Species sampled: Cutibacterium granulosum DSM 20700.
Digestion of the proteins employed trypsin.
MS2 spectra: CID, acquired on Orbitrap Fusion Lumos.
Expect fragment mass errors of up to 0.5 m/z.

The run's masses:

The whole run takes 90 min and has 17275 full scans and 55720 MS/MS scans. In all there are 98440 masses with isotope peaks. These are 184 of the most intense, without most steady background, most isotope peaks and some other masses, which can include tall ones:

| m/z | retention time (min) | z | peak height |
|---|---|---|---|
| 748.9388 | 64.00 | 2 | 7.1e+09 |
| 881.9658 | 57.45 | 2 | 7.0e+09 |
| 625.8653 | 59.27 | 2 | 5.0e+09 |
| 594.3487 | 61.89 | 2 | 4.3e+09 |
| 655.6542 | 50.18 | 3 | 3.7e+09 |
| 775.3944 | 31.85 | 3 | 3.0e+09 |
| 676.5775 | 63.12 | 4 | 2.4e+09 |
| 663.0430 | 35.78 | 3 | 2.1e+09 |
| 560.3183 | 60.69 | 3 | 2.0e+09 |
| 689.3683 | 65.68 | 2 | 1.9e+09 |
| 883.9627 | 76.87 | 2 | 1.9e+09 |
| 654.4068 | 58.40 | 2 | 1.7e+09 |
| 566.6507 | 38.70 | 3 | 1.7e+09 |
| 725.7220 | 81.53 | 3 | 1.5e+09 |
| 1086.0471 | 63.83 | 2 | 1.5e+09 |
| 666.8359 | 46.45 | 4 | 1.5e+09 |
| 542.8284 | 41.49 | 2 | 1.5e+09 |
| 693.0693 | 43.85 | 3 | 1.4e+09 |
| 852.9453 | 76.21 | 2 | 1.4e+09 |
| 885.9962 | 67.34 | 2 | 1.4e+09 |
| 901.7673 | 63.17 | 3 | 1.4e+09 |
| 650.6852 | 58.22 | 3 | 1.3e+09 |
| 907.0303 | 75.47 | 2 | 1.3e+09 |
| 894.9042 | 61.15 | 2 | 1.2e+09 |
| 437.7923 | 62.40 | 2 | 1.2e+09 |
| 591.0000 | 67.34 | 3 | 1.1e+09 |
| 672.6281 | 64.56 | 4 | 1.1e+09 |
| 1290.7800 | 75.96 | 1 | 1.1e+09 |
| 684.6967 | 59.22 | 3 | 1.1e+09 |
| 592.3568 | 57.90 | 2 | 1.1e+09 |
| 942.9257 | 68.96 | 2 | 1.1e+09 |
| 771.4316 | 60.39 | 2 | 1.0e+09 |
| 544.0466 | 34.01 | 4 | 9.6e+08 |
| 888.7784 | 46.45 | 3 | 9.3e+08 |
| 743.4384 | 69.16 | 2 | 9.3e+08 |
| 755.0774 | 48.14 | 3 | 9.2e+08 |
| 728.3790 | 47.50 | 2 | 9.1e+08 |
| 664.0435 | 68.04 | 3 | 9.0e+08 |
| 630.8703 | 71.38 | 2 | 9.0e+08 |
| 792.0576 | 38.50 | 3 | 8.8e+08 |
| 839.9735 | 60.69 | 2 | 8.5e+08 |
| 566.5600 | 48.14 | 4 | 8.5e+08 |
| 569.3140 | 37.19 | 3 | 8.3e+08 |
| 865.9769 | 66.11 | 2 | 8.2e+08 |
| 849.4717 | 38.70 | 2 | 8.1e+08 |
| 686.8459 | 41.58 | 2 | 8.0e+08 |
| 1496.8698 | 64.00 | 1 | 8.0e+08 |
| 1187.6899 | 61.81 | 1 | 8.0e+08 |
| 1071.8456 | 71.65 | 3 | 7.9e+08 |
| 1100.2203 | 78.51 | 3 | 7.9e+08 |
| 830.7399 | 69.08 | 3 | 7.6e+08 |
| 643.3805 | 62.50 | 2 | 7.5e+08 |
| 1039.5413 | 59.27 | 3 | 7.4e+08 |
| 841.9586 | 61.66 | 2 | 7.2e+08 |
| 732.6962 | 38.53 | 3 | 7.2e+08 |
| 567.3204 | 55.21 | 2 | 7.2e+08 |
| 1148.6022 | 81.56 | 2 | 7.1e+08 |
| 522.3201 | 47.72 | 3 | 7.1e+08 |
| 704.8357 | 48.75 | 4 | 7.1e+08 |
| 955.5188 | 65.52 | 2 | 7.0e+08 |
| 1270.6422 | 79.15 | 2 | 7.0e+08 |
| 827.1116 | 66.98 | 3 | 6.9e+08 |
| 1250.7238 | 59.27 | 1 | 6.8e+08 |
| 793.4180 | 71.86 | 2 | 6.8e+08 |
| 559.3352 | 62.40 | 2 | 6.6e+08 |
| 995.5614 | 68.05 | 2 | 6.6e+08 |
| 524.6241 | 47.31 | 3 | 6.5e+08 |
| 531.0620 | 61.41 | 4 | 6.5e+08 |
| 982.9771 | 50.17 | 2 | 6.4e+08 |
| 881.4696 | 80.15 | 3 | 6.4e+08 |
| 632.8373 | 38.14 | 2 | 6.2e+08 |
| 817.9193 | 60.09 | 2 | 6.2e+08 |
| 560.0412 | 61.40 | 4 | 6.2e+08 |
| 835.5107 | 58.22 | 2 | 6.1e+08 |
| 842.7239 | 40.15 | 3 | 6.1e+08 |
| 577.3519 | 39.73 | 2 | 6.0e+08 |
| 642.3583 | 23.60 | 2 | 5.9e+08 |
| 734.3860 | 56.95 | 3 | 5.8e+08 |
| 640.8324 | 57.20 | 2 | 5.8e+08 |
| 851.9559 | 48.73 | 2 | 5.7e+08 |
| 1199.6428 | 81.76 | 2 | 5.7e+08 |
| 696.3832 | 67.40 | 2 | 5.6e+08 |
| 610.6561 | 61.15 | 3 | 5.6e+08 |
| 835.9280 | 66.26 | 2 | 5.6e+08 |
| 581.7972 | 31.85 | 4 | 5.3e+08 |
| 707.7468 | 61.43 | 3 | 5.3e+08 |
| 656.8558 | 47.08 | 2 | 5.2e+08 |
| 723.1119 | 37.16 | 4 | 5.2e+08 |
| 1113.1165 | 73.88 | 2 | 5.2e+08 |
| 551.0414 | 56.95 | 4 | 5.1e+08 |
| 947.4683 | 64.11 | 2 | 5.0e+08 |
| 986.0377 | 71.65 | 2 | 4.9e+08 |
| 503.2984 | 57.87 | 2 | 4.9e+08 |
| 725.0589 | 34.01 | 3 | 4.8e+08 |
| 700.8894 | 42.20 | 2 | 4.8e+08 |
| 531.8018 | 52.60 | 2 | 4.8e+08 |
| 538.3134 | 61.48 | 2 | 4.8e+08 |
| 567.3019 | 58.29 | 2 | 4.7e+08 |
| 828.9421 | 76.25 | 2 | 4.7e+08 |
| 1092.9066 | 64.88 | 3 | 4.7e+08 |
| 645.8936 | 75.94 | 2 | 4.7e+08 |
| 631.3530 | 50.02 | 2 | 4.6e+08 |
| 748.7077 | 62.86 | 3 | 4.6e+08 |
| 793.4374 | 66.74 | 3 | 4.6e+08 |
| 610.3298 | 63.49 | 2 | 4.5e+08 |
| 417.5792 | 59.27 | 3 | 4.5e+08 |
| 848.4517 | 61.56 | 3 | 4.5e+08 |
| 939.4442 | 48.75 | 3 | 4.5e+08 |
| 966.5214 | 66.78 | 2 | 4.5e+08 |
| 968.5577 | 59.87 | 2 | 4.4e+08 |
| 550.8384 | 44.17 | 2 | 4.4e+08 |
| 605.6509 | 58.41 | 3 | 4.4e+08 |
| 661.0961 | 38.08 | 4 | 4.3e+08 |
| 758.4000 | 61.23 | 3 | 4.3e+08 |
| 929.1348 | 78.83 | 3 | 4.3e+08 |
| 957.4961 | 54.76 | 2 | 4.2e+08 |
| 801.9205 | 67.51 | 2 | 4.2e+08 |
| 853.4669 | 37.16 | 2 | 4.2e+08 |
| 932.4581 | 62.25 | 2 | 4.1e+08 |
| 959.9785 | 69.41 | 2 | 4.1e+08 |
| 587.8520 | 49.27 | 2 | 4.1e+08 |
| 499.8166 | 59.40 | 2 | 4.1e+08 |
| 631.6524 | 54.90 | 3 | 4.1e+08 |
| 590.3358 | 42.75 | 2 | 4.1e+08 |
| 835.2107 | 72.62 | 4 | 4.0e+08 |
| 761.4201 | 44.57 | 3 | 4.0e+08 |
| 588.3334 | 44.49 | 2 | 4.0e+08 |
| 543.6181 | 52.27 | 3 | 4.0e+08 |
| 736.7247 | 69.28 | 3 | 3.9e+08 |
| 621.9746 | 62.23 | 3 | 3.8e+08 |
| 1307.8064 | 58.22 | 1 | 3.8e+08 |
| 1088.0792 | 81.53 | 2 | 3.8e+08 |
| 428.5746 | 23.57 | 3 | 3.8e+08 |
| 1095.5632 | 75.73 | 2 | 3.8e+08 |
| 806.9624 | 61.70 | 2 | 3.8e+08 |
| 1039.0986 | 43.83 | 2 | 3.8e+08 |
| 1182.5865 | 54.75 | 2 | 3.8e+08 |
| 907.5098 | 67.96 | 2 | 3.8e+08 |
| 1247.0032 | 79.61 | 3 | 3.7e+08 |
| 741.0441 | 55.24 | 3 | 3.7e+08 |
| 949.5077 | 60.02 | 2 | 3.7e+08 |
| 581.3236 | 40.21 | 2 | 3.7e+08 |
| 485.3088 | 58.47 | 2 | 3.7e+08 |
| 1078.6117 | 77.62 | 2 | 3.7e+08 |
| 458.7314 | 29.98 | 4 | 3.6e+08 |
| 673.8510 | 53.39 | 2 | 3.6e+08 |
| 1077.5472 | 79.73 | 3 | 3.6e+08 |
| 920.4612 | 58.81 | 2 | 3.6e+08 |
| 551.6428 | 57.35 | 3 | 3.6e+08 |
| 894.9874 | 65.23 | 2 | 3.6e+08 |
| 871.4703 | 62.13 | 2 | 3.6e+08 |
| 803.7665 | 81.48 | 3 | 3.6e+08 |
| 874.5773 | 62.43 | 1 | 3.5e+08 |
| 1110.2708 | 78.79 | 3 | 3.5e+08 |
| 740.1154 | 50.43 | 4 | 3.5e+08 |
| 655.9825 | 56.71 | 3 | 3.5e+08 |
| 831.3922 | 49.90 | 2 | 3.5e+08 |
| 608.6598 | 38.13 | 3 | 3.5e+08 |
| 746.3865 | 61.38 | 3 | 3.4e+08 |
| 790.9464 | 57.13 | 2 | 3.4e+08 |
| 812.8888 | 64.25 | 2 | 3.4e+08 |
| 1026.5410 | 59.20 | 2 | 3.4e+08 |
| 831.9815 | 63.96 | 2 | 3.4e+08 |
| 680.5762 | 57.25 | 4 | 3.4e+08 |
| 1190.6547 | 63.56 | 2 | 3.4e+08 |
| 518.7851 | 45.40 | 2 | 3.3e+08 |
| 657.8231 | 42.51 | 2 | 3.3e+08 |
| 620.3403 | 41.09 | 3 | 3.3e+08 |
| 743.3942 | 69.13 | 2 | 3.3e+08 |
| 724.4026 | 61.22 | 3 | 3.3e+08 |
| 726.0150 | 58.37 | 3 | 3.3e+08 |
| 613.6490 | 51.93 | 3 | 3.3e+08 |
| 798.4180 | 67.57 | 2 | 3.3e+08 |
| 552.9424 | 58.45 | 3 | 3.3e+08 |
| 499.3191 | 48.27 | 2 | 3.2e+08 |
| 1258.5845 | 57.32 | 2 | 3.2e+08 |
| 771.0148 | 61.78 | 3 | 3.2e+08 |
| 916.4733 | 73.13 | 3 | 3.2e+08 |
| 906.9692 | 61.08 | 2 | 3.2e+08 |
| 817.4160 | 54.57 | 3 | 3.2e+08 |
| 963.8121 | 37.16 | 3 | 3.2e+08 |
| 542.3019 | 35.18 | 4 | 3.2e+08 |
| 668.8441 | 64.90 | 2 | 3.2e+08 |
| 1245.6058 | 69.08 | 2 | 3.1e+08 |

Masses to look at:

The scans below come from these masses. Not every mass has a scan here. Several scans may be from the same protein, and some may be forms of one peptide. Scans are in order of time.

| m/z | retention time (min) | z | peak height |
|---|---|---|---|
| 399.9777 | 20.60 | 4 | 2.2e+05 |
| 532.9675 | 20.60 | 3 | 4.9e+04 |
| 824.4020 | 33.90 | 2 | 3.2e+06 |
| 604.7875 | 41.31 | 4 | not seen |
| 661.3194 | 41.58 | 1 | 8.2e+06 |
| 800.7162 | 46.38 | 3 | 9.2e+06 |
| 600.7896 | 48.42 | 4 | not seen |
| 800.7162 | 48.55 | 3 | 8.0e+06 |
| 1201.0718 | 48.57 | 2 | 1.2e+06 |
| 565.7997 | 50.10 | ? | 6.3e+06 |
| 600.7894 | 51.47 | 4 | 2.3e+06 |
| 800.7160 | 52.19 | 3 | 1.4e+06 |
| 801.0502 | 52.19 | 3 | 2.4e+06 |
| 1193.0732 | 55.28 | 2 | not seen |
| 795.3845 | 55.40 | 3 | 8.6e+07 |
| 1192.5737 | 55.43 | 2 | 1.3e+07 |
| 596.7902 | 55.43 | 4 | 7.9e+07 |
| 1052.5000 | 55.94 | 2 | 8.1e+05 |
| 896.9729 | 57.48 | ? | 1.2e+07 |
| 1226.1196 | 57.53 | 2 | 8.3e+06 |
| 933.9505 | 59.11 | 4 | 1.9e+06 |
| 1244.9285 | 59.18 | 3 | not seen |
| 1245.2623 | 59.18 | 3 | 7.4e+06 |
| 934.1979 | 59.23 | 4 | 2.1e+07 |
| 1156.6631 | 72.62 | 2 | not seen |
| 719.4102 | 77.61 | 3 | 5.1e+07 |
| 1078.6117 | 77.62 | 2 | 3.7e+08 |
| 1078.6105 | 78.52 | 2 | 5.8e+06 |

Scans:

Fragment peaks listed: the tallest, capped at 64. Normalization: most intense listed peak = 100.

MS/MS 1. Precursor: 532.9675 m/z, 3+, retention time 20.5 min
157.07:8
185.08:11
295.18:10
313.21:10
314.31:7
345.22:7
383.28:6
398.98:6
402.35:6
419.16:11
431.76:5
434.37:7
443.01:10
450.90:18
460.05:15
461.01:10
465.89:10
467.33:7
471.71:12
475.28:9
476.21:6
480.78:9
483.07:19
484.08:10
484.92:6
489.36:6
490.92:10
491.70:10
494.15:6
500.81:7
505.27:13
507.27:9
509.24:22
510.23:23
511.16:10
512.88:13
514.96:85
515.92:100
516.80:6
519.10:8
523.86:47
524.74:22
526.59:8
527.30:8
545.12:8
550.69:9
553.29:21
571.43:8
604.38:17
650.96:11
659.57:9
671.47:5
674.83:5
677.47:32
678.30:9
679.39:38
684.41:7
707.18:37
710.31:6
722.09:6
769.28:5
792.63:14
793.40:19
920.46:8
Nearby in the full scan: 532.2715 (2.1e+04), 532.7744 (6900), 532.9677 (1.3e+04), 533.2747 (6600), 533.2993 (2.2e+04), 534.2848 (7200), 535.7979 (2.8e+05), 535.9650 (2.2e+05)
Peak annotations: 677.47 y7+ | 460.05 y9++ +LK | 707.18 y13++ | 185.08 b2+ +AI | 679.39 b6+ | 792.63 b7+ +L | 920.46 b8+ +K | 545.12 b10++ +PA | 509.24 y5+ or b9++ | 527.30 precursor-H2O+++ | 678.30 y7+ isotope
Sequence: AIELHDLKPAPGAHK
Chance of being right: 0.99
Protein: Large ribosomal subunit protein uL15 (rplO, U1GDN6)

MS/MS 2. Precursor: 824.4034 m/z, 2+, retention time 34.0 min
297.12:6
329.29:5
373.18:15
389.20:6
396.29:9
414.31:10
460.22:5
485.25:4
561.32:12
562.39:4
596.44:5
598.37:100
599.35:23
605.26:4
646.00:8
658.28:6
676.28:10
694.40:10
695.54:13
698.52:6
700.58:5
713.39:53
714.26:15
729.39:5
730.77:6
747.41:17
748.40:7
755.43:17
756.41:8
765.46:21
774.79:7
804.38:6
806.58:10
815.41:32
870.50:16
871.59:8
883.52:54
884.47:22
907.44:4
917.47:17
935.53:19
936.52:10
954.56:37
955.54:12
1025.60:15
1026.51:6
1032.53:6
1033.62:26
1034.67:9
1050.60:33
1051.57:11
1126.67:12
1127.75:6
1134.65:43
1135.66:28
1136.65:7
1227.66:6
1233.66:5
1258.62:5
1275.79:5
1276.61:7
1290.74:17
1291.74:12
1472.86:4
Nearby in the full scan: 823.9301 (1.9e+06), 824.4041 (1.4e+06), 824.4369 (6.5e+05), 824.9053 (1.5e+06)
Peak annotations: 373.18 y3+ +PTR | 598.37 y5+ +PQ | 713.39 y6+ +D | 883.52 y8+ +GI | 954.56 y9+ +A | 1025.60 y10+ +A | 1126.67 y11+ +T | 1227.66 y12+ +T | 700.58 y14++ +GD | 694.40 b7+ | 765.46 b8+ +A | 935.53 b10+ +GI | 1050.60 b11+ +D | 1275.79 b13+ +PQ | 605.26 b6-H2O+ | 676.28 b7-H2O+ | 747.41 b8-H2O+ | 804.38 b9-H2O+ | 917.47 b10-H2O+ | 1032.53 b11-H2O+ | 1258.62 b13-NH3+ | 907.44 a10+ | 815.41 precursor-H2O++ | 599.35 y5+ isotope | 714.26 y6+ isotope | 884.47 y8+ isotope | 955.54 y9+ isotope | 1026.51 y10+ isotope | 1051.57 b11+ isotope | 1127.75 y11+ isotope
Sequence: FTGDTTAAGIDPQPTR
Chance of being right: 0.99
Protein: Small ribosomal subunit protein bS16 (rpsP, U1F7Q9)

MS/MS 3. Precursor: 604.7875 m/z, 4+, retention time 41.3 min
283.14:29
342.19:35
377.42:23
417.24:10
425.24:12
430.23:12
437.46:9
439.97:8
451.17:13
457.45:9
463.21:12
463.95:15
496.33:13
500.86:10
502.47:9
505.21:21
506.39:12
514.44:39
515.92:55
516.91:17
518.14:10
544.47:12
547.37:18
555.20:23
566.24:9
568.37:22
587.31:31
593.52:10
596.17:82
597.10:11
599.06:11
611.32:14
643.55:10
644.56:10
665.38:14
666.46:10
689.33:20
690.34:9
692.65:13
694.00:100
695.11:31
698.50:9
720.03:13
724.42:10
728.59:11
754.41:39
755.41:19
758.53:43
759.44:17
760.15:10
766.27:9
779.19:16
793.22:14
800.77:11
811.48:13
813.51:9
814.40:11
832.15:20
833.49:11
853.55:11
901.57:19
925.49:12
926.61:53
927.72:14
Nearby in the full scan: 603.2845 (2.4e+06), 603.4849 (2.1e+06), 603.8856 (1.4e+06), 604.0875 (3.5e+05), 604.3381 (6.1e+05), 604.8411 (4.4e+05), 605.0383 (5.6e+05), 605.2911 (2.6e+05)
Peak annotations: 665.38 y11++ | 694.00 y12++ +G | 758.53 y13++ +E | 832.15 y14++ +F | 342.19 b3+ +KNV | 568.37 b5+ +PE | 754.41 b6+ +W | 901.57 b7+ +F | 515.92 b8++ +E | 544.47 b9++ +G | 755.41 b6+ isotope
Sequence: KNVPEWFEGGQMPLHM(ox)QM(ox)PK
Chance of being right: 0.70
Not ruled out: KNVPEWFEGGQM(ox)PLHMQM(ox)PK [0.10]; KNVPEWFEGGQM(ox)PLHM(ox)QMPK [0.10]
Protein: Large ribosomal subunit protein uL15 (rplO, U1GDN6)

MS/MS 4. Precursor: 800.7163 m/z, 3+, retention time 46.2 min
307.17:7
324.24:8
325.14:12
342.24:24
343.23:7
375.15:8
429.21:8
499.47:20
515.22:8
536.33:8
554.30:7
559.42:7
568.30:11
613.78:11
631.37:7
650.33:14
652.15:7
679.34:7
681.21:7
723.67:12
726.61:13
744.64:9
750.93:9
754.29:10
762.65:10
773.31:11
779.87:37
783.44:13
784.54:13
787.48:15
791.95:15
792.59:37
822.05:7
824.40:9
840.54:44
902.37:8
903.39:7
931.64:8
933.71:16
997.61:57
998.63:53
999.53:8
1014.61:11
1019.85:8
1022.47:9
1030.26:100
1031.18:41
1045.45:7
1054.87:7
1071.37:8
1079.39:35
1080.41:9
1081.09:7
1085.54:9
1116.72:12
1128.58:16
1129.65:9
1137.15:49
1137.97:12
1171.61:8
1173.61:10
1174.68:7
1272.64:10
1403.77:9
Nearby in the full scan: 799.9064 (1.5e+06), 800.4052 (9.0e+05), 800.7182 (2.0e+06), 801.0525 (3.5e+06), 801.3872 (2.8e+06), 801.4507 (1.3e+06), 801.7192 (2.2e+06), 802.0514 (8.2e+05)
Peak annotations: 375.15 y3+ +MPK | 650.33 y5+ +M(ox)Q | 787.48 y6+ +H | 997.61 y8+ +PL | 499.47 y8++ | 1128.58 y9+ +M | 1030.26 y17++ | 342.24 b3+ +KNV | 568.30 b5+ +PE | 754.29 b6+ +W | 1272.64 b11+ | 1403.77 b12+ +M | 324.24 b3-H2O+ | 1079.39 y18++ or b18++ | 1129.65 y9+ isotope
Sequence: KNVPEWFEGGQMPLHM(ox)QMPK
Chance of being right: 0.70
Not ruled out: KNVPEWFEGGQMPLHMQM(ox)PK [0.25]
Protein: Large ribosomal subunit protein uL15 (rplO, U1GDN6)

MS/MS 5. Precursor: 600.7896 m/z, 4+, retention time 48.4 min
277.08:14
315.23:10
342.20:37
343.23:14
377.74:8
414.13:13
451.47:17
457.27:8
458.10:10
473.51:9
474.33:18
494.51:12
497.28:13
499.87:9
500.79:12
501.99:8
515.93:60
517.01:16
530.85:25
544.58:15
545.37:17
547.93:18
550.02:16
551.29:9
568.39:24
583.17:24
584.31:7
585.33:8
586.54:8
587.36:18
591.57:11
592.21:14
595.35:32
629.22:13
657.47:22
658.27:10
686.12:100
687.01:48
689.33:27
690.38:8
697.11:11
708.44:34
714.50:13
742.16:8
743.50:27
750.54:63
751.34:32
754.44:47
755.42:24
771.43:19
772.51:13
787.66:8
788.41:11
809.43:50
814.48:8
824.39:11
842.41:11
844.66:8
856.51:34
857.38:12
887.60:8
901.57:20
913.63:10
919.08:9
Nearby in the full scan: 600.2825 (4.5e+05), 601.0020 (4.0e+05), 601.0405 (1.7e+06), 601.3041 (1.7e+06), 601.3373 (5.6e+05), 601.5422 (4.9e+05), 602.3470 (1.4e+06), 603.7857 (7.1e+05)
Peak annotations: 771.43 y6+ | 657.47 y11++ | 686.12 y12++ +G | 750.54 y13++ +E | 342.20 b3+ +KNV | 568.39 b5+ +PE | 754.44 b6+ +W | 377.74 b6++ | 901.57 b7+ +F | 451.47 b7++ | 515.93 b8++ +E | 755.42 b6+ isotope
Sequence: KNVPEWFEGGQM(ox)PLHMQMPK
Chance of being right: 0.60
Not ruled out: KNVPEWFEGGQMPLHMQM(ox)PK [0.15]; KNVPEWFEGGQMPLHM(ox)QMPK [0.15]
Protein: Large ribosomal subunit protein uL15 (rplO, U1GDN6)

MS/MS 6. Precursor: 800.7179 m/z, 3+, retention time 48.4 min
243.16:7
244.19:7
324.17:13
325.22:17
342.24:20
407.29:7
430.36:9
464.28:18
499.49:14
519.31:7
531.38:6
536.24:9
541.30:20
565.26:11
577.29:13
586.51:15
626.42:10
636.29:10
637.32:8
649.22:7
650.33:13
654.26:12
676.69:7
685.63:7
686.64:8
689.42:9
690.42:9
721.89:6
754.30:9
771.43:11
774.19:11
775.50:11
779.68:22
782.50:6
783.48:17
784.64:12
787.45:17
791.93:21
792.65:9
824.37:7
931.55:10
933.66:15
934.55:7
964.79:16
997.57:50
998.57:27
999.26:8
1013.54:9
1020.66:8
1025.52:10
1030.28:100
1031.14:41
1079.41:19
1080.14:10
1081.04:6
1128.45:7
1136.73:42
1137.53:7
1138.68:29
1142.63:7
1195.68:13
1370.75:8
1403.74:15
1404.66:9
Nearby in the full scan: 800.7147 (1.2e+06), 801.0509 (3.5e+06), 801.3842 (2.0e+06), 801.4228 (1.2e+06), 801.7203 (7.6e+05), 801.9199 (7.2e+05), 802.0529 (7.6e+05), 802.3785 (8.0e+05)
Peak annotations: 244.19 y2+ +PK | 519.31 y4+ +QM(ox) | 650.33 y5+ +M | 787.45 y6+ +H | 997.57 y8+ +PL | 499.49 y8++ | 1128.45 y9+ +M | 1370.75 y12+ +GGQ | 824.37 y14++ +FE | 1030.28 y17++ +PEW | 1136.73 y19++ +NV | 243.16 b2+ +KN | 342.24 b3+ +V | 754.30 b6+ +PEW | 1403.74 b12+ | 324.17 b3-H2O+ | 325.22 b3-NH3+ | 1013.54 b8-NH3+ | 1079.41 y18++ or b18++ | 998.57 y8+ isotope | 1404.66 b12+ isotope
Sequence: KNVPEWFEGGQMPLHMQM(ox)PK
Chance of being right: 0.75
Not ruled out: KNVPEWFEGGQMPLHM(ox)QMPK [0.25]
Protein: Large ribosomal subunit protein uL15 (rplO, U1GDN6)

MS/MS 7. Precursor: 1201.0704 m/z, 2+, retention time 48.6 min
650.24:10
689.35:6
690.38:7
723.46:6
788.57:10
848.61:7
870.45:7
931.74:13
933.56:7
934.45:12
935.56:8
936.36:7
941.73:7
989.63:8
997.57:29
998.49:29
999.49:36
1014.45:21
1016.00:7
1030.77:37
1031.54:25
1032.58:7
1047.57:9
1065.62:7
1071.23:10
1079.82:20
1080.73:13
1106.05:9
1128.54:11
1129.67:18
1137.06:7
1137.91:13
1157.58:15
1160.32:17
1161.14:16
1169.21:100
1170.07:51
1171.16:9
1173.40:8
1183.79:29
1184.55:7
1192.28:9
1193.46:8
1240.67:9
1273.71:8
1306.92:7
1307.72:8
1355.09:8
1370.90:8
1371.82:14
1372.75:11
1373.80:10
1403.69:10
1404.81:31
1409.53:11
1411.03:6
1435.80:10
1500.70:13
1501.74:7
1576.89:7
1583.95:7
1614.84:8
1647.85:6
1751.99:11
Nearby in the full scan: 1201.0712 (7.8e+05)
Peak annotations: none
Sequence: unknown

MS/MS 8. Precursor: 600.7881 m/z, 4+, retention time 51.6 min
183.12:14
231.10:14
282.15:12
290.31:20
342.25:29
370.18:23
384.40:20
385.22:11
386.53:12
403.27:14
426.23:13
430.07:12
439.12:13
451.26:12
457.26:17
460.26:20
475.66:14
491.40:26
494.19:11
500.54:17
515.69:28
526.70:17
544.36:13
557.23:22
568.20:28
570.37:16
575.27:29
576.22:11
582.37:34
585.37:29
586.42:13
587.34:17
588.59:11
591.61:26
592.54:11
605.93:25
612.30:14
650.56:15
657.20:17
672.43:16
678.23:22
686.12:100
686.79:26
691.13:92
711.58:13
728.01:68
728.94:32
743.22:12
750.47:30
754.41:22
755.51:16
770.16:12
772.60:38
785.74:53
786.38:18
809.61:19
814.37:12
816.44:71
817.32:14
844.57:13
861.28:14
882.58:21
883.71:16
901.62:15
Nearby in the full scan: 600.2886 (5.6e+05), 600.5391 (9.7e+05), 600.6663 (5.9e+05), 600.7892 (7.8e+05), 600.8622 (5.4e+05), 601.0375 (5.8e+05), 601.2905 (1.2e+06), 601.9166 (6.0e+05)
Peak annotations: 686.12 y12++ | 342.25 b3+ +KNV | 568.20 b5+ +PE | 754.41 b6+ +W | 901.62 b7+ +F | 451.26 b7++
Sequence: KNVPEWFEGGQM(ox)PLHMQMPK
Chance of being right: 0.75
Not ruled out: KNVPEWFEGGQMPLHMQM(ox)PK [0.10]; KNVPEWFEGGQMPLHM(ox)QMPK [0.05]
Protein: Large ribosomal subunit protein uL15 (rplO, U1GDN6)

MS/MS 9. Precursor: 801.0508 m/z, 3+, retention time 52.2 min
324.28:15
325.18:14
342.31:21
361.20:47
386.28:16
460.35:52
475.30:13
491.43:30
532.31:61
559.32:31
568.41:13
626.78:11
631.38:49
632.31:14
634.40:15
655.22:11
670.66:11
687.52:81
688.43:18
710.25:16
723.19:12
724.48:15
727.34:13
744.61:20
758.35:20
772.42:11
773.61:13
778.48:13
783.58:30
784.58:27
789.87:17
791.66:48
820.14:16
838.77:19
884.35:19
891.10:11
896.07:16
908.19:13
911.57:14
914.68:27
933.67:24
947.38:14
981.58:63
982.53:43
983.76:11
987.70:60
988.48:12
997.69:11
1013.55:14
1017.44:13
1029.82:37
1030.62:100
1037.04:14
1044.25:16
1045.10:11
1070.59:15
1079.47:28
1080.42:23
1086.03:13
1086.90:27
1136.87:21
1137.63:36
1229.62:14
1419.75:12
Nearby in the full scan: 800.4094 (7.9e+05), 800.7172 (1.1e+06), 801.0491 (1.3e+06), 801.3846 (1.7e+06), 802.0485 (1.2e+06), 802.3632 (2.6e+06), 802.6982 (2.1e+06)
Peak annotations: 634.40 y5+ | 386.28 y6++ +H | 981.58 y8+ +PL | 491.43 y8++ | 1029.82 y17++ | 1136.87 y19++ +NV | 758.35 y19+++ | 342.31 b3+ +KNV | 568.41 b5+ +PE | 1419.75 b12+ | 710.25 b12++ | 324.28 b3-H2O+ | 884.35 y7+ or b15++ | 1013.55 b17++ or b8-NH3+ | 1079.47 y18++ or b18++ | 982.53 y8+ isotope
Sequence: KNVPEWFEGGQM(ox)PLHMQMPK selected as M+1
Chance of being right: 0.99
Protein: Large ribosomal subunit protein uL15 (rplO, U1GDN6)

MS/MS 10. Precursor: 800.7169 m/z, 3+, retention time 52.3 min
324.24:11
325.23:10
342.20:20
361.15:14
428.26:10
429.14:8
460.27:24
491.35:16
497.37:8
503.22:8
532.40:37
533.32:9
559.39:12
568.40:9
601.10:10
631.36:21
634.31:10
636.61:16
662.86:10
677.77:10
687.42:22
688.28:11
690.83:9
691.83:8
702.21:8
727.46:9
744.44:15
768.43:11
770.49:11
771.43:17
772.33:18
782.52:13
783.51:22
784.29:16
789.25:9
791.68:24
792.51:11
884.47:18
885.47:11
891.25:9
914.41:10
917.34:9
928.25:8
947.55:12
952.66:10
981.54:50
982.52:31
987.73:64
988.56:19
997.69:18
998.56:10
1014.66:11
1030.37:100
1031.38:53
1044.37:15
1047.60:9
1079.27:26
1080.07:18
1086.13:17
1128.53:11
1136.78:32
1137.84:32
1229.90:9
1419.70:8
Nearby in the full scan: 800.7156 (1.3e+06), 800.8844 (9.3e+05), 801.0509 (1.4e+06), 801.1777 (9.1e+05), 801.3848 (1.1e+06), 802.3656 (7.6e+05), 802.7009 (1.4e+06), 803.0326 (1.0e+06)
Peak annotations: 503.22 y4+ | 634.31 y5+ +M | 771.43 y6+ +H | 884.47 y7+ +L | 981.54 y8+ +P | 491.35 y8++ | 1128.53 y9+ +M(ox) | 1136.78 y19++ | 342.20 b3+ +KNV | 568.40 b5+ +PE | 1419.70 b12+ | 324.24 b3-H2O+ | 1030.37 y17++ or b8+ | 1079.27 b18++ or y18++ | 885.47 y7+ isotope | 982.52 y8+ isotope
Sequence: KNVPEWFEGGQM(ox)PLHMQMPK
Chance of being right: 0.90
Not ruled out: KNVPEW(ox)FEGGQMPLHMQMPK [0.05]
Protein: Large ribosomal subunit protein uL15 (rplO, U1GDN6)

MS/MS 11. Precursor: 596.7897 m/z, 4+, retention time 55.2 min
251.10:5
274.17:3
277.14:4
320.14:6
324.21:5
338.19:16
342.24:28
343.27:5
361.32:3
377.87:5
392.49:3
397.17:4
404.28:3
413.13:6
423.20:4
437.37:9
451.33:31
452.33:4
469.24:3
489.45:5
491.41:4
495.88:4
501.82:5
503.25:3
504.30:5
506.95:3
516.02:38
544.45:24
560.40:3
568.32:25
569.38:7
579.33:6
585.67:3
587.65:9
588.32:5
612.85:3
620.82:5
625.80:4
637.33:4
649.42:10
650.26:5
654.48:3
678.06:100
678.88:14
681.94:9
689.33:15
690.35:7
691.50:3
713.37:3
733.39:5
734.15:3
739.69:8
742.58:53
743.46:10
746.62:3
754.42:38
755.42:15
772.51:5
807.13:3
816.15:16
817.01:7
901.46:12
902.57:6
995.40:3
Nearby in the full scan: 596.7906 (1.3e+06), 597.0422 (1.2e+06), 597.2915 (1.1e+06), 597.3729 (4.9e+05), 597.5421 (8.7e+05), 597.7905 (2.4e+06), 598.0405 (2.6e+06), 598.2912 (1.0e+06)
Against scan 10, this peptide measures about 16.00 Da lighter. Shared peaks include scan 10's b3+, b5+ and y4+.
Peak annotations: 503.25 y4+ | 620.82 y10++ | 678.06 y12++ +GG | 742.58 y13++ +E | 816.15 y14++ +F | 681.94 y17+++ +PEW | 342.24 b3+ +KNV | 568.32 b5+ +PE | 754.42 b6+ +W | 901.46 b7+ +F | 451.33 b7++ | 516.02 b8++ +E | 324.21 b3-H2O+ | 544.45 b9++ or y14+++ | 649.42 y11++ or y16+++ | 569.38 b5+ isotope | 755.42 b6+ isotope | 902.57 b7+ isotope
Sequence: KNVPEWFEGGQMPLHMQMPK
Chance of being right: 0.99
Protein: Large ribosomal subunit protein uL15 (rplO, U1GDN6)

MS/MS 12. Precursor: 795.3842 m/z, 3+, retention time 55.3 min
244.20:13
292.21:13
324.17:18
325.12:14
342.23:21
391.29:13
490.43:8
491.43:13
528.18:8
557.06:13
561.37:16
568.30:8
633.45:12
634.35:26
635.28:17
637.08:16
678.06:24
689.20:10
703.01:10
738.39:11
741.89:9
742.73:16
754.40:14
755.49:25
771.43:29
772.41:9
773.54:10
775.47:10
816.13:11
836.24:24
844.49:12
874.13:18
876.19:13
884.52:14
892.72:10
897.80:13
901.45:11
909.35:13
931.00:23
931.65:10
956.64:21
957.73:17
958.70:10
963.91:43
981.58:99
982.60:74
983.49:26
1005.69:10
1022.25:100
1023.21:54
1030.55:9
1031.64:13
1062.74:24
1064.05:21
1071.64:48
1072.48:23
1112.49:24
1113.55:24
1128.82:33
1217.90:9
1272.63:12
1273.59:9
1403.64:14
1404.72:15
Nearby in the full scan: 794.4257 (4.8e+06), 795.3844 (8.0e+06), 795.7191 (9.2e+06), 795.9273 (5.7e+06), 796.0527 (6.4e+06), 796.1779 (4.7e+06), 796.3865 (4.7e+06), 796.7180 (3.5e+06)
Same neutral mass as scan 11, in a different charge state and at about the same time. The peaks in common include scan 11's b3+, b5+, b6+, b7+, y12++ and y14++.
Peak annotations: 244.20 y2+ +PK | 634.35 y5+ +MQM | 771.43 y6+ +H | 884.52 y7+ +L | 981.58 y8+ +P | 491.43 y8++ | 1112.49 y9+ +M | 678.06 y12++ +GGQ | 816.13 y14++ +FE | 1022.25 y17++ +PEW | 1071.64 y18++ +V | 1128.82 y19++ +N | 342.23 b3+ +KNV | 568.30 b5+ +PE | 754.40 b6+ +W | 901.45 b7+ +F | 1030.55 b8+ +E | 1272.63 b11+ +GGQ | 637.08 b11++ | 1403.64 b12+ +M | 876.19 b15++ +PLH | 1005.69 b17++ +MQ | 324.17 b3-H2O+ | 772.41 y6+ isotope | 982.60 y8+ isotope | 1273.59 b11+ isotope | 1404.72 b12+ isotope
Sequence: KNVPEWFEGGQMPLHMQMPK
Chance of being right: 0.99
Protein: Large ribosomal subunit protein uL15 (rplO, U1GDN6)

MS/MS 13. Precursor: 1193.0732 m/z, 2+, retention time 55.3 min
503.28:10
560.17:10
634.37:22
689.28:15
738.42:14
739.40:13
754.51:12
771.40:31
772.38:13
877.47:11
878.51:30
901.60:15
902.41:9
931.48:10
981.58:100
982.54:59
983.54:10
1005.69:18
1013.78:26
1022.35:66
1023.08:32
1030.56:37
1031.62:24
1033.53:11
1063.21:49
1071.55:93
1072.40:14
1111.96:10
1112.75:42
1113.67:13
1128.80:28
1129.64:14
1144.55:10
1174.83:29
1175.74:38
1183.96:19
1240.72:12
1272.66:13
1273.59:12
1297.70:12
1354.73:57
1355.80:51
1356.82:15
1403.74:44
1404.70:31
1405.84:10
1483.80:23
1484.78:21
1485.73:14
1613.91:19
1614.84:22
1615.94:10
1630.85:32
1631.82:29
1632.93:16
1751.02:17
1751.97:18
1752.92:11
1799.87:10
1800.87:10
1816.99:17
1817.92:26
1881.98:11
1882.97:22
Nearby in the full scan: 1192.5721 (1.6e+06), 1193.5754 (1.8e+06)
Peak annotations: 503.28 y4+ | 634.37 y5+ +M | 771.40 y6+ +H | 981.58 y8+ +PL | 1112.75 y9+ +M | 1240.72 y10+ +Q | 1297.70 y11+ +G | 1354.73 y12+ +G | 1483.80 y13+ +E | 1630.85 y14+ +F | 1816.99 y15+ +W | 1022.35 y17++ +PE | 1071.55 y18++ +V | 1128.80 y19++ +N | 754.51 b6+ | 901.60 b7+ +F | 1030.56 b8+ +E | 1144.55 b10+ +GG | 1272.66 b11+ +Q | 1403.74 b12+ +M | 1613.91 b14+ +PL | 1751.02 b15+ +H | 1881.98 b16+ +M | 1005.69 b17++ +Q | 1799.87 y15-NH3+ | 1183.96 precursor-H2O++ | 772.38 y6+ isotope | 902.41 b7+ isotope | 982.54 y8+ isotope | 1031.62 b8+ isotope | 1113.67 y9+ isotope | 1273.59 b11+ isotope | 1355.80 y12+ isotope | 1404.70 b12+ isotope | 1484.78 y13+ isotope | 1614.84 b14+ isotope | 1631.82 y14+ isotope | 1751.97 b15+ isotope | 1800.87 y15-NH3+ isotope
Sequence: KNVPEWFEGGQMPLHMQMPK selected as M+1
Chance of being right: 0.95
Protein: Large ribosomal subunit protein uL15 (rplO, U1GDN6)

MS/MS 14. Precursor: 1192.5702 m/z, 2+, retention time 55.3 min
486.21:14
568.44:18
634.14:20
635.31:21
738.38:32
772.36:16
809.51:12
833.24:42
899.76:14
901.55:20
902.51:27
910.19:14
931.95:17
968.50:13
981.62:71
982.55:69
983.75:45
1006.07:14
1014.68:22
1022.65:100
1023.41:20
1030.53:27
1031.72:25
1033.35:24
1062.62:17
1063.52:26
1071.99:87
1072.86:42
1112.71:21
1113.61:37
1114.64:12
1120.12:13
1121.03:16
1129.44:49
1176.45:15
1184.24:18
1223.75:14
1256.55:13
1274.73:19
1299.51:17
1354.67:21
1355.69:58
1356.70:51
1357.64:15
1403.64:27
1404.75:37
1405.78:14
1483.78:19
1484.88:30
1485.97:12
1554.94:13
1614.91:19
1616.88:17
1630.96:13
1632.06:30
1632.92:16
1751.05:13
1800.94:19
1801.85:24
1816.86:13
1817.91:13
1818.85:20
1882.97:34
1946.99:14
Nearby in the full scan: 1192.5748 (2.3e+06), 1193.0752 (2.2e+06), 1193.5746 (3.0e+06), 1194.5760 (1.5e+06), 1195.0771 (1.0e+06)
The same neutral mass as scan 12, at another charge and at about the same time. Shared peaks include scan 12's b5+, b7+, b8+, b12+, y5+, y8+, y9+ and y18++.
Peak annotations: 634.14 y5+ | 981.62 y8+ +PLH | 1112.71 y9+ +M | 1354.67 y12+ +GGQ | 1483.78 y13+ +E | 1630.96 y14+ +F | 1816.86 y15+ +W | 1071.99 y18++ +VPE | 568.44 b5+ | 901.55 b7+ +WF | 1030.53 b8+ +E | 1403.64 b12+ | 1751.05 b15+ +PLH | 486.21 y4-NH3+ | 1817.91 y15+ isotope
Sequence: KNVPEWFEGGQMPLHMQMPK
Chance of being right: 0.90
Protein: Large ribosomal subunit protein uL15 (rplO, U1GDN6)

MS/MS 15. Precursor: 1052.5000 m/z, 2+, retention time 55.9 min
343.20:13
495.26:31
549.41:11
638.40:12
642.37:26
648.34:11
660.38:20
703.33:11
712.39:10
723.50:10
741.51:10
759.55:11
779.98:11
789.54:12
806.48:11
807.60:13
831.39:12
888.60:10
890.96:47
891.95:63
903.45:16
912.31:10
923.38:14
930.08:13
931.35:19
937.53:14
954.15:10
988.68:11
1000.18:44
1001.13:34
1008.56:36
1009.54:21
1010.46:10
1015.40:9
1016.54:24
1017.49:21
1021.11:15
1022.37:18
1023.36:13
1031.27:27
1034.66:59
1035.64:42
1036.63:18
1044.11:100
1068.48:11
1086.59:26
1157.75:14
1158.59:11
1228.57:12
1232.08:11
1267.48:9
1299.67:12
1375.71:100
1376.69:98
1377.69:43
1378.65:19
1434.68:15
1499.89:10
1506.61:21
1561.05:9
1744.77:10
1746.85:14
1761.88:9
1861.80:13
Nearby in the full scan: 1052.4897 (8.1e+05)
Peak annotations: 343.20 y3+ +APR | 831.39 y7+ | 1015.40 y9+ +LA | 1086.59 y10+ +A | 1157.75 y11+ +A | 1228.57 y12+ +A | 1375.71 y13+ +F | 988.68 y18++ | 1761.88 b16+ | 1068.48 y10-H2O+ | 712.39 b6-NH3+ | 1744.77 b16-NH3+ | 1158.59 y11+ isotope | 1376.69 y13+ isotope
Sequence: QDKDELFAAALAEEDDAPR
Chance of being right: 0.98
Protein: Small ribosomal subunit protein bS16 (rpsP, U1F7Q9)

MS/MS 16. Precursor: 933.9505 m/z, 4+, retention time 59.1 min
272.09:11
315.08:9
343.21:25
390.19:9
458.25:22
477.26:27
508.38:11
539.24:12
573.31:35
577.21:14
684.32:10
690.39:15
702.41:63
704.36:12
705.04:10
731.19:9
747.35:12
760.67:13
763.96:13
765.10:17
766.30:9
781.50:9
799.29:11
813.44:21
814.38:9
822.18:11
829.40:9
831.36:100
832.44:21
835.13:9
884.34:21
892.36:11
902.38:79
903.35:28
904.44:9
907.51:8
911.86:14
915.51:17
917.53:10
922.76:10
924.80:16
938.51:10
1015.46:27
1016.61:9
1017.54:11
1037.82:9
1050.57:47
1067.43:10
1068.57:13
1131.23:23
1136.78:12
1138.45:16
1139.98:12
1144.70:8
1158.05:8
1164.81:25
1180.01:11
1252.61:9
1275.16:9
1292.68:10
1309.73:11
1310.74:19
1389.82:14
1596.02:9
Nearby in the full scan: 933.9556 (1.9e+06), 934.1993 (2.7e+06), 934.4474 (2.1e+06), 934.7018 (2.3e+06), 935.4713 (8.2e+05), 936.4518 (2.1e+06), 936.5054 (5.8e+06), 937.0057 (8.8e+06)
Against scan 15, the neutral mass is about 1628.79 Da heavier. The peaks in common include that scan's y3+, y7+ and y9+.
Peak annotations: 272.09 y2+ +PR | 343.21 y3+ +A | 458.25 y4+ +D | 573.31 y5+ +D | 702.41 y6+ +E | 831.36 y7+ +E | 902.38 y8+ +A | 1015.46 y9+ +L | 508.38 y9++ | 1037.82 y29+++ | 1050.57 b11+ | 684.32 y6-H2O+ | 884.34 y8-H2O+ | 747.35 b8-H2O+ | 917.53 b10-H2O+ | 907.51 a10+ | 832.44 y7+ isotope | 903.35 y8+ isotope | 1016.61 y9+ isotope
Sequence: FTGDTTAAGIDPQPTRQDKDELFAAALAEEDDAPR
Chance of being right: 0.90
Protein: Small ribosomal subunit protein bS16 (rpsP, U1F7Q9)

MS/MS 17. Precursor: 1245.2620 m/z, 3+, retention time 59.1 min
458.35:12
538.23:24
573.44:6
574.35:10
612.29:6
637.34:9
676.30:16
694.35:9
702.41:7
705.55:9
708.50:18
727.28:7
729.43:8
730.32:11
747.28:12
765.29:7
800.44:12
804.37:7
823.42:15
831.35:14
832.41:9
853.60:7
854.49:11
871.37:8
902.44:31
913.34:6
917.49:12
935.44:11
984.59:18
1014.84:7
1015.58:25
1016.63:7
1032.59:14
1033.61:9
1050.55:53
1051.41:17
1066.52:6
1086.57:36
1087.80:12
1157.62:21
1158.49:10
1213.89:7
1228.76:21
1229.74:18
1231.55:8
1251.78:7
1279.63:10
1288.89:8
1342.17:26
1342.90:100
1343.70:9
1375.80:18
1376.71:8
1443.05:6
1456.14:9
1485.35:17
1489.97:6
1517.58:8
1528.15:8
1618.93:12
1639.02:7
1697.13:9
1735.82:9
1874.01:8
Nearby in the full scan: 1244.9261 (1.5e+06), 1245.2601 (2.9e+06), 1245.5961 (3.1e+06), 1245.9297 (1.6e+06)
Peak annotations: 458.35 y4+ | 573.44 y5+ +D | 702.41 y6+ +E | 831.35 y7+ +E | 902.44 y8+ +A | 1015.58 y9+ +L | 1086.57 y10+ +A | 1157.62 y11+ +A | 1228.76 y12+ +A | 1375.80 y13+ +F | 1342.17 y24++ | 1456.14 y26++ +ID | 694.35 b7+ | 765.29 b8+ +A | 935.44 b10+ +GI | 1050.55 b11+ +D | 574.35 b12++ +P | 1288.89 b24++ | 676.30 b7-H2O+ | 804.37 b9-H2O+ | 917.49 b10-H2O+ | 1032.59 b11-H2O+ | 1279.63 b24-H2O++ | 832.41 y7+ isotope | 1016.63 y9+ isotope | 1033.61 b11-H2O+ isotope | 1051.41 b11+ isotope | 1158.49 y11+ isotope | 1376.71 y13+ isotope
Sequence: FTGDTTAAGIDPQPTRQDKDELFAAALAEEDDAPR selected as M+1
Chance of being right: 0.65
Not ruled out: FTGDTTAAGIDPQ(deam)PTRQDKDELFAAALAEEDDAPR [0.15]; FTGDTTAAGIDPQPTRQ(deam)DKDELFAAALAEEDDAPR [0.10]
Protein: Small ribosomal subunit protein bS16 (rpsP, U1F7Q9)

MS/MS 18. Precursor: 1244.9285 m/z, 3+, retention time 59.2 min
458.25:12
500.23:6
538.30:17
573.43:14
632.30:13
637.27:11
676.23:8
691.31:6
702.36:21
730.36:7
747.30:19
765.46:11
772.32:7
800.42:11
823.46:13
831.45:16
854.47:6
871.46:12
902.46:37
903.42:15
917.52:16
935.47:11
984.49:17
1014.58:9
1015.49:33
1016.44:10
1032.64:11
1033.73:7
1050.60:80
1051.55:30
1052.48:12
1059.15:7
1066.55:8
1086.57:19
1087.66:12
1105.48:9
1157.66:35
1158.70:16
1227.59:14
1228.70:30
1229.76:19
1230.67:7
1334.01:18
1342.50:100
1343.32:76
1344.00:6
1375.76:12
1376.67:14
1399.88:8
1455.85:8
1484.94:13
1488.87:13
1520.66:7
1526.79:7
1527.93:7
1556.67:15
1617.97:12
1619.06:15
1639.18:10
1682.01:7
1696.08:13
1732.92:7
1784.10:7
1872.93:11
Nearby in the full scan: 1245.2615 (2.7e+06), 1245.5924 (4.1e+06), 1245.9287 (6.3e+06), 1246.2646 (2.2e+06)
Same neutral mass as scan 16, in a different charge state and at about the same time. Shared peaks include that scan's b11+, y4+, y5+, y6+, y7+, y8+ and y9+.
Peak annotations: 458.25 y4+ | 573.43 y5+ +D | 702.36 y6+ +E | 831.45 y7+ +E | 902.46 y8+ +A | 1015.49 y9+ +L | 1086.57 y10+ +A | 1157.66 y11+ +A | 1228.70 y12+ +A | 1375.76 y13+ +F | 1488.87 y14+ +L | 1617.97 y15+ +E | 1732.92 y16+ +D | 1342.50 y24++ | 1399.88 y25++ +D | 1484.94 y27++ +GI | 1520.66 y28++ +A | 765.46 b8+ | 935.47 b10+ +GI | 1050.60 b11+ +D | 1872.93 b18+ | 1696.08 b32++ | 917.52 b10-H2O+ | 1032.64 b11-H2O+ | 1455.85 b15-H2O+ | 903.42 y8+ isotope | 1016.44 y9+ isotope | 1033.73 b11-H2O+ isotope | 1051.55 b11+ isotope | 1087.66 y10+ isotope | 1158.70 y11+ isotope | 1619.06 y15+ isotope
Sequence: FTGDTTAAGIDPQPTRQDKDELFAAALAEEDDAPR
Chance of being right: 0.99
Protein: Small ribosomal subunit protein bS16 (rpsP, U1F7Q9)

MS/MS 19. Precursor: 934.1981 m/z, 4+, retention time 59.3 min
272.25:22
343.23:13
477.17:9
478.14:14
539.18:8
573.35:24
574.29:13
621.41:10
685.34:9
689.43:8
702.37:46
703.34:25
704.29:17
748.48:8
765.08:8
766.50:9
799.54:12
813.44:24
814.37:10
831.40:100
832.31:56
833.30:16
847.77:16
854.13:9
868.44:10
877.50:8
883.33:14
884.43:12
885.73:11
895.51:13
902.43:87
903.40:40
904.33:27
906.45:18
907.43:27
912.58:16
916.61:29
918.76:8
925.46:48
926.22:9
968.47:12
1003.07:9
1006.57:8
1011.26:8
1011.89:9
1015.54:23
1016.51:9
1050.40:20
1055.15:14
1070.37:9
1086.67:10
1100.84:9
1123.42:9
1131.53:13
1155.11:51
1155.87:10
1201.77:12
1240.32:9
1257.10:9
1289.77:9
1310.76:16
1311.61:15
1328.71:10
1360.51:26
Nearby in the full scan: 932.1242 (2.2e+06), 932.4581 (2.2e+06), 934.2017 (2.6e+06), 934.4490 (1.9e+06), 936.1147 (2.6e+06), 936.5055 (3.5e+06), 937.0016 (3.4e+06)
Peak annotations: 272.25 y2+ +PR | 343.23 y3+ +A | 573.35 y5+ +DD | 702.37 y6+ +E | 831.40 y7+ +E | 902.43 y8+ +A | 1015.54 y9+ +L | 1123.42 b21++ | 1011.26 b29+++ | 685.34 y6-NH3+ | 813.44 y7-H2O+ | 703.34 y6+ isotope | 832.31 y7+ isotope | 903.40 y8+ isotope | 1016.51 y9+ isotope
Sequence: FTGDTTAAGIDPQPTRQDKDELFAAALAEEDDAPR selected as M+1
Chance of being right: 0.75
Not ruled out: FTGDTTAAGIDPQPTRQ(deam)DKDELFAAALAEEDDAPR [0.05]
Protein: Small ribosomal subunit protein bS16 (rpsP, U1F7Q9), if the peptide is right

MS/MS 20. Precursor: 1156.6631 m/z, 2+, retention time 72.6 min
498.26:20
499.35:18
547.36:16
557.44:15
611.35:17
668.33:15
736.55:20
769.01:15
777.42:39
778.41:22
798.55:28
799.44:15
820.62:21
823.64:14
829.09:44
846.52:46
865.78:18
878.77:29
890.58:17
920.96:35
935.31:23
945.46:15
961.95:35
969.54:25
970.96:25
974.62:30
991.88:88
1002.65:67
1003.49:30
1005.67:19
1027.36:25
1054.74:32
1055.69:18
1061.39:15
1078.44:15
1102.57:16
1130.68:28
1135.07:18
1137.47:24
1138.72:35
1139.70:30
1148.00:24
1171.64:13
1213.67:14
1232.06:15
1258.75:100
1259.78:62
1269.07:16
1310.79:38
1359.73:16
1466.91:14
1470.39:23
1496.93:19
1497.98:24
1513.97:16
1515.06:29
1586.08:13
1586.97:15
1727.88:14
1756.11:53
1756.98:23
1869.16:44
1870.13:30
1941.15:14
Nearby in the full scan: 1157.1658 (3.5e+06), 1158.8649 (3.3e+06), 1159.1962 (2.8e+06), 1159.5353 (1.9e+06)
Peak annotations: 557.44 y5+ | 1054.74 y10+ | 1310.79 y13+ +GAQ | 1466.91 y15+ +GV | 547.36 b4+ | 846.52 b6+ +WL | 1002.65 b8+ +GV | 1130.68 b10+ +GA | 1258.75 b11+ +Q | 829.09 b15++ | 1756.11 b16+ +V | 878.77 b16++ | 1869.16 b17+ +I | 935.31 b17++ | 1027.36 b19++ +AL | 974.62 a8+ | 1148.00 precursor-H2O++ | 1003.49 b8+ isotope | 1055.69 y10+ isotope | 1259.78 b11+ isotope | 1756.98 b16+ isotope | 1870.13 b17+ isotope
Sequence: RVQYWLGVGAQPTEAVIALLK
Chance of being right: 0.99
Protein: Small ribosomal subunit protein bS16 (rpsP, U1F7Q9)

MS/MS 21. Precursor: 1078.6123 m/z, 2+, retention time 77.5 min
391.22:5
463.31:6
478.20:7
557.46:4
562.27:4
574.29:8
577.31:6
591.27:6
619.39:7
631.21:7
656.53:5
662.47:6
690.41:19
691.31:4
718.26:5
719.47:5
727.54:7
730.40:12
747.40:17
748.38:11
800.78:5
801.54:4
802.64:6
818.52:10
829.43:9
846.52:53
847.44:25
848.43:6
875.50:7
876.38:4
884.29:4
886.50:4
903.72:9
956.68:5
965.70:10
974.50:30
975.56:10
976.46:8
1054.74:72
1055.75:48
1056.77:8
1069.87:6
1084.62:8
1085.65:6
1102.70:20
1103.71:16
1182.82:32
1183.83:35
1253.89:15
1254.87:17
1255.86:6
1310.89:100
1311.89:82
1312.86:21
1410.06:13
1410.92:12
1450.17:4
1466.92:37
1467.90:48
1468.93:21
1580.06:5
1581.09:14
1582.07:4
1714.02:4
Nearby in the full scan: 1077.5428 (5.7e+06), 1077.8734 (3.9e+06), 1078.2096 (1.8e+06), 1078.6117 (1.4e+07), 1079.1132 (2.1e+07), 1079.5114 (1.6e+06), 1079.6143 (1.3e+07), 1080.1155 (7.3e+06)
Compared with scan 20, the neutral mass is about 156.10 Da lighter. Recurring here: that scan's y5+, y10+, y13+ and y15+. Moved by the same mass: that scan's b4+ to 391.22 (b3+ here), b6+ to 690.41 (b5+ here), b8+ to 846.52 (b7+ here), b10+ to 974.50 (b9+ here), b11+ to 1102.70 (b10+ here).
Peak annotations: 557.46 y5+ | 656.53 y6+ +V | 727.54 y7+ +A | 1054.74 y10+ +PTE | 1182.82 y11+ +Q | 1253.89 y12+ +A | 1310.89 y13+ +G | 1410.06 y14+ +V | 1466.92 y15+ +G | 1580.06 y16+ +L | 391.22 b3+ +VQY | 577.31 b4+ +W | 690.41 b5+ +L | 747.40 b6+ +G | 846.52 b7+ +V | 903.72 b8+ +G | 974.50 b9+ +A | 1102.70 b10+ +Q | 730.40 b6-NH3+ | 829.43 b7-NH3+ | 886.50 b8-NH3+ | 956.68 b9-H2O+ | 1084.62 b10-H2O+ | 662.47 a5+ | 818.52 a7+ | 875.50 a8+ | 1069.87 precursor-H2O++ | 691.31 b5+ isotope | 847.44 b7+ isotope | 975.56 b9+ isotope | 1055.75 y10+ isotope | 1103.71 b10+ isotope | 1311.89 y13+ isotope | 1410.92 y14+ isotope
Sequence: VQYWLGVGAQPTEAVIALLK
Chance of being right: 0.99
Protein: Small ribosomal subunit protein bS16 (rpsP, U1F7Q9)

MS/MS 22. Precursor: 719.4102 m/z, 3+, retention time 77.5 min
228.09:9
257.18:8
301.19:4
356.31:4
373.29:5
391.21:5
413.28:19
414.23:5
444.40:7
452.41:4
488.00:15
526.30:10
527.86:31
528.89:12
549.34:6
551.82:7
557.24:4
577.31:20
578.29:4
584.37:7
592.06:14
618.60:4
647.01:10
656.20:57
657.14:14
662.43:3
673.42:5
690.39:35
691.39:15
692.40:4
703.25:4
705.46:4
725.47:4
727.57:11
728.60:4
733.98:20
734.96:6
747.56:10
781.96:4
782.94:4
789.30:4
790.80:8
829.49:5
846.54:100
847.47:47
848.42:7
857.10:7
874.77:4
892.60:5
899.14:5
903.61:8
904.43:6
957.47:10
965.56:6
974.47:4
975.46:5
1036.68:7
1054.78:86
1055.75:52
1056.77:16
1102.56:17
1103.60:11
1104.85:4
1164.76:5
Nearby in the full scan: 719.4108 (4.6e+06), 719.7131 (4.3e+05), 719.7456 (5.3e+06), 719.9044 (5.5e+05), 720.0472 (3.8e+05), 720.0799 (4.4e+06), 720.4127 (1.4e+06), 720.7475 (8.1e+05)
The same neutral mass as scan 21, in a different charge state and at about the same time. Recurring here: scan 21's b5+, b6+, b7+, b8+, b9+, b10+, y7+ and y10+.
Peak annotations: 444.40 y4+ | 727.57 y7+ +AVI | 1054.78 y10+ +PTE | 527.86 y10++ | 592.06 y11++ +Q | 656.20 y13++ +GA | 705.46 y14++ +V | 733.98 y15++ +G | 790.80 y16++ +L | 228.09 b2+ +VQ | 391.21 b3+ +Y | 577.31 b4+ +W | 690.39 b5+ +L | 747.56 b6+ +G | 846.54 b7+ +V | 903.61 b8+ +G | 974.47 b9+ +A | 488.00 b9++ | 1102.56 b10+ +Q | 551.82 b10++ | 857.10 b16++ | 892.60 b17++ +A | 356.31 y3-NH3+ | 647.01 y13-H2O++ | 673.42 b5-NH3+ | 829.49 b7-NH3+ | 957.47 y9+ or b9-NH3+ | 578.29 b4+ isotope | 691.39 b5+ isotope | 728.60 y7+ isotope | 847.47 b7+ isotope | 1055.75 y10+ isotope | 1103.60 b10+ isotope
Sequence: VQYWLGVGAQPTEAVIALLK
Chance of being right: 0.99
Protein: Small ribosomal subunit protein bS16 (rpsP, U1F7Q9)

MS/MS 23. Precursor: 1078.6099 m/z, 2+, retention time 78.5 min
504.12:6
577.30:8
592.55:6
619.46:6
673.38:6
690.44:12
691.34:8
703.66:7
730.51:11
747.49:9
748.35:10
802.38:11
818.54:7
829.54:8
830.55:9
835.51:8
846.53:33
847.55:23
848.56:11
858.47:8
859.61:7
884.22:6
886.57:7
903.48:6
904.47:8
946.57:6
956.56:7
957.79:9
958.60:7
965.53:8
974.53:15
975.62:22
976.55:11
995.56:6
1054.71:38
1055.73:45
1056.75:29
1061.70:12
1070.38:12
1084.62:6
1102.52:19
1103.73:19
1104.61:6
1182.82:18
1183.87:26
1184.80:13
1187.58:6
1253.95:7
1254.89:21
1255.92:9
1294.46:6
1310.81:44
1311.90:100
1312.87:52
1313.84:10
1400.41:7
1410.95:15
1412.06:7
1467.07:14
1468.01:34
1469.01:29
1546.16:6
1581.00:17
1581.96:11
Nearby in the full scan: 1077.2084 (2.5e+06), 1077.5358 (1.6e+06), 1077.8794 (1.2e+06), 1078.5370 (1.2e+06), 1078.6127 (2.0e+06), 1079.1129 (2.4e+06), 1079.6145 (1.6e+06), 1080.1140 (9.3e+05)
Same neutral mass as scan 22, in a different charge state. Recurring here: scan 22's b4+, b5+, b6+, b7+, b8+, b9+, b10+ and y10+.
Peak annotations: 957.79 y9+ | 1054.71 y10+ +P | 1182.82 y11+ +Q | 1253.95 y12+ +A | 1310.81 y13+ +G | 1467.07 y15+ +GV | 577.30 b4+ | 690.44 b5+ +L | 747.49 b6+ +G | 846.53 b7+ +V | 903.48 b8+ +G | 974.53 b9+ +A | 1102.52 b10+ +Q | 673.38 b5-NH3+ | 730.51 b6-NH3+ | 829.54 b7-NH3+ | 886.57 b8-NH3+ | 956.56 b9-H2O+ | 1084.62 b10-H2O+ | 818.54 a7+ | 946.57 a9+ | 958.60 y9+ isotope
Sequence: VQYWLGVGAQPTEAVIALLK
Chance of being right: 0.90
Protein: Small ribosomal subunit protein bS16 (rpsP, U1F7Q9)

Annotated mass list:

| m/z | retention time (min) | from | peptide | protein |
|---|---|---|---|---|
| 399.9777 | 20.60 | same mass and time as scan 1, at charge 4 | AIELHDLKPAPGAHK | rplO |
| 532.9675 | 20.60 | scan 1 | AIELHDLKPAPGAHK | rplO |
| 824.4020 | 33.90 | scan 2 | FTGDTTAAGIDPQPTR | rpsP |
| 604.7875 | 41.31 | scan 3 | KNVPEWFEGGQMPLHM(ox)QM(ox)PK (site uncertain) | rplO |
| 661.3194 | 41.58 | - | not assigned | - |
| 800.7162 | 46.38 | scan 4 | KNVPEWFEGGQMPLHM(ox)QMPK (site uncertain) | rplO |
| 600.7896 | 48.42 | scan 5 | KNVPEWFEGGQM(ox)PLHMQMPK (site uncertain) | rplO |
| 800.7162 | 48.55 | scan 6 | KNVPEWFEGGQMPLHMQM(ox)PK (site uncertain) | rplO |
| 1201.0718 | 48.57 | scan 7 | not assigned | - |
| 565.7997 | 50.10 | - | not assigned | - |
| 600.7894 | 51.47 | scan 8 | KNVPEWFEGGQM(ox)PLHMQMPK (site uncertain) | rplO |
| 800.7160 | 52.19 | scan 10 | KNVPEWFEGGQM(ox)PLHMQMPK (site uncertain) | rplO |
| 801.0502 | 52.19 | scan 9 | KNVPEWFEGGQM(ox)PLHMQMPK selected as M+1 | rplO |
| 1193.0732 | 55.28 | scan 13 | KNVPEWFEGGQMPLHMQMPK selected as M+1 | rplO |
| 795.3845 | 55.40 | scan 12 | KNVPEWFEGGQMPLHMQMPK | rplO |
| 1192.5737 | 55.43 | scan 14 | KNVPEWFEGGQMPLHMQMPK | rplO |
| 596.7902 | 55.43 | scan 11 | KNVPEWFEGGQMPLHMQMPK | rplO |
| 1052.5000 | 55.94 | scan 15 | QDKDELFAAALAEEDDAPR | rpsP |
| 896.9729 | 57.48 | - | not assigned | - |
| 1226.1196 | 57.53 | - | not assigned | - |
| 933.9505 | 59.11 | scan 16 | FTGDTTAAGIDPQPTRQDKDELFAAALAEEDDAPR | rpsP |
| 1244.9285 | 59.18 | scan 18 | FTGDTTAAGIDPQPTRQDKDELFAAALAEEDDAPR | rpsP |
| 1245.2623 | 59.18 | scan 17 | FTGDTTAAGIDPQPTRQDKDELFAAALAEEDDAPR selected as M+1 (uncertain) | rpsP |
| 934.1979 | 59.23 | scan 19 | FTGDTTAAGIDPQPTRQDKDELFAAALAEEDDAPR selected as M+1 (uncertain) | rpsP, if the peptide is right |
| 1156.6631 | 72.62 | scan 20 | RVQYWLGVGAQPTEAVIALLK | rpsP |
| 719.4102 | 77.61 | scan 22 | VQYWLGVGAQPTEAVIALLK | rpsP |
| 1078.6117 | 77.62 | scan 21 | VQYWLGVGAQPTEAVIALLK | rpsP |
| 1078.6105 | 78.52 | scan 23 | VQYWLGVGAQPTEAVIALLK | rpsP |

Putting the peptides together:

- Scans 1, 3, 4, 5, 6, 8, 9, 10, 11, 12, 13 and 14: 2 peptides of Large ribosomal subunit protein uL15 (rplO, U1GDN6). These scans cover residues 2-16 and 43-62 of its 146 residues.
- Scans 2, 15, 16, 17, 18, 20, 21, 22 and 23: 5 peptides of Small ribosomal subunit protein bS16 (rpsP, U1F7Q9). These scans cover residues 55-75 and 83-117 of its 144 residues. Scan 19 may belong here too.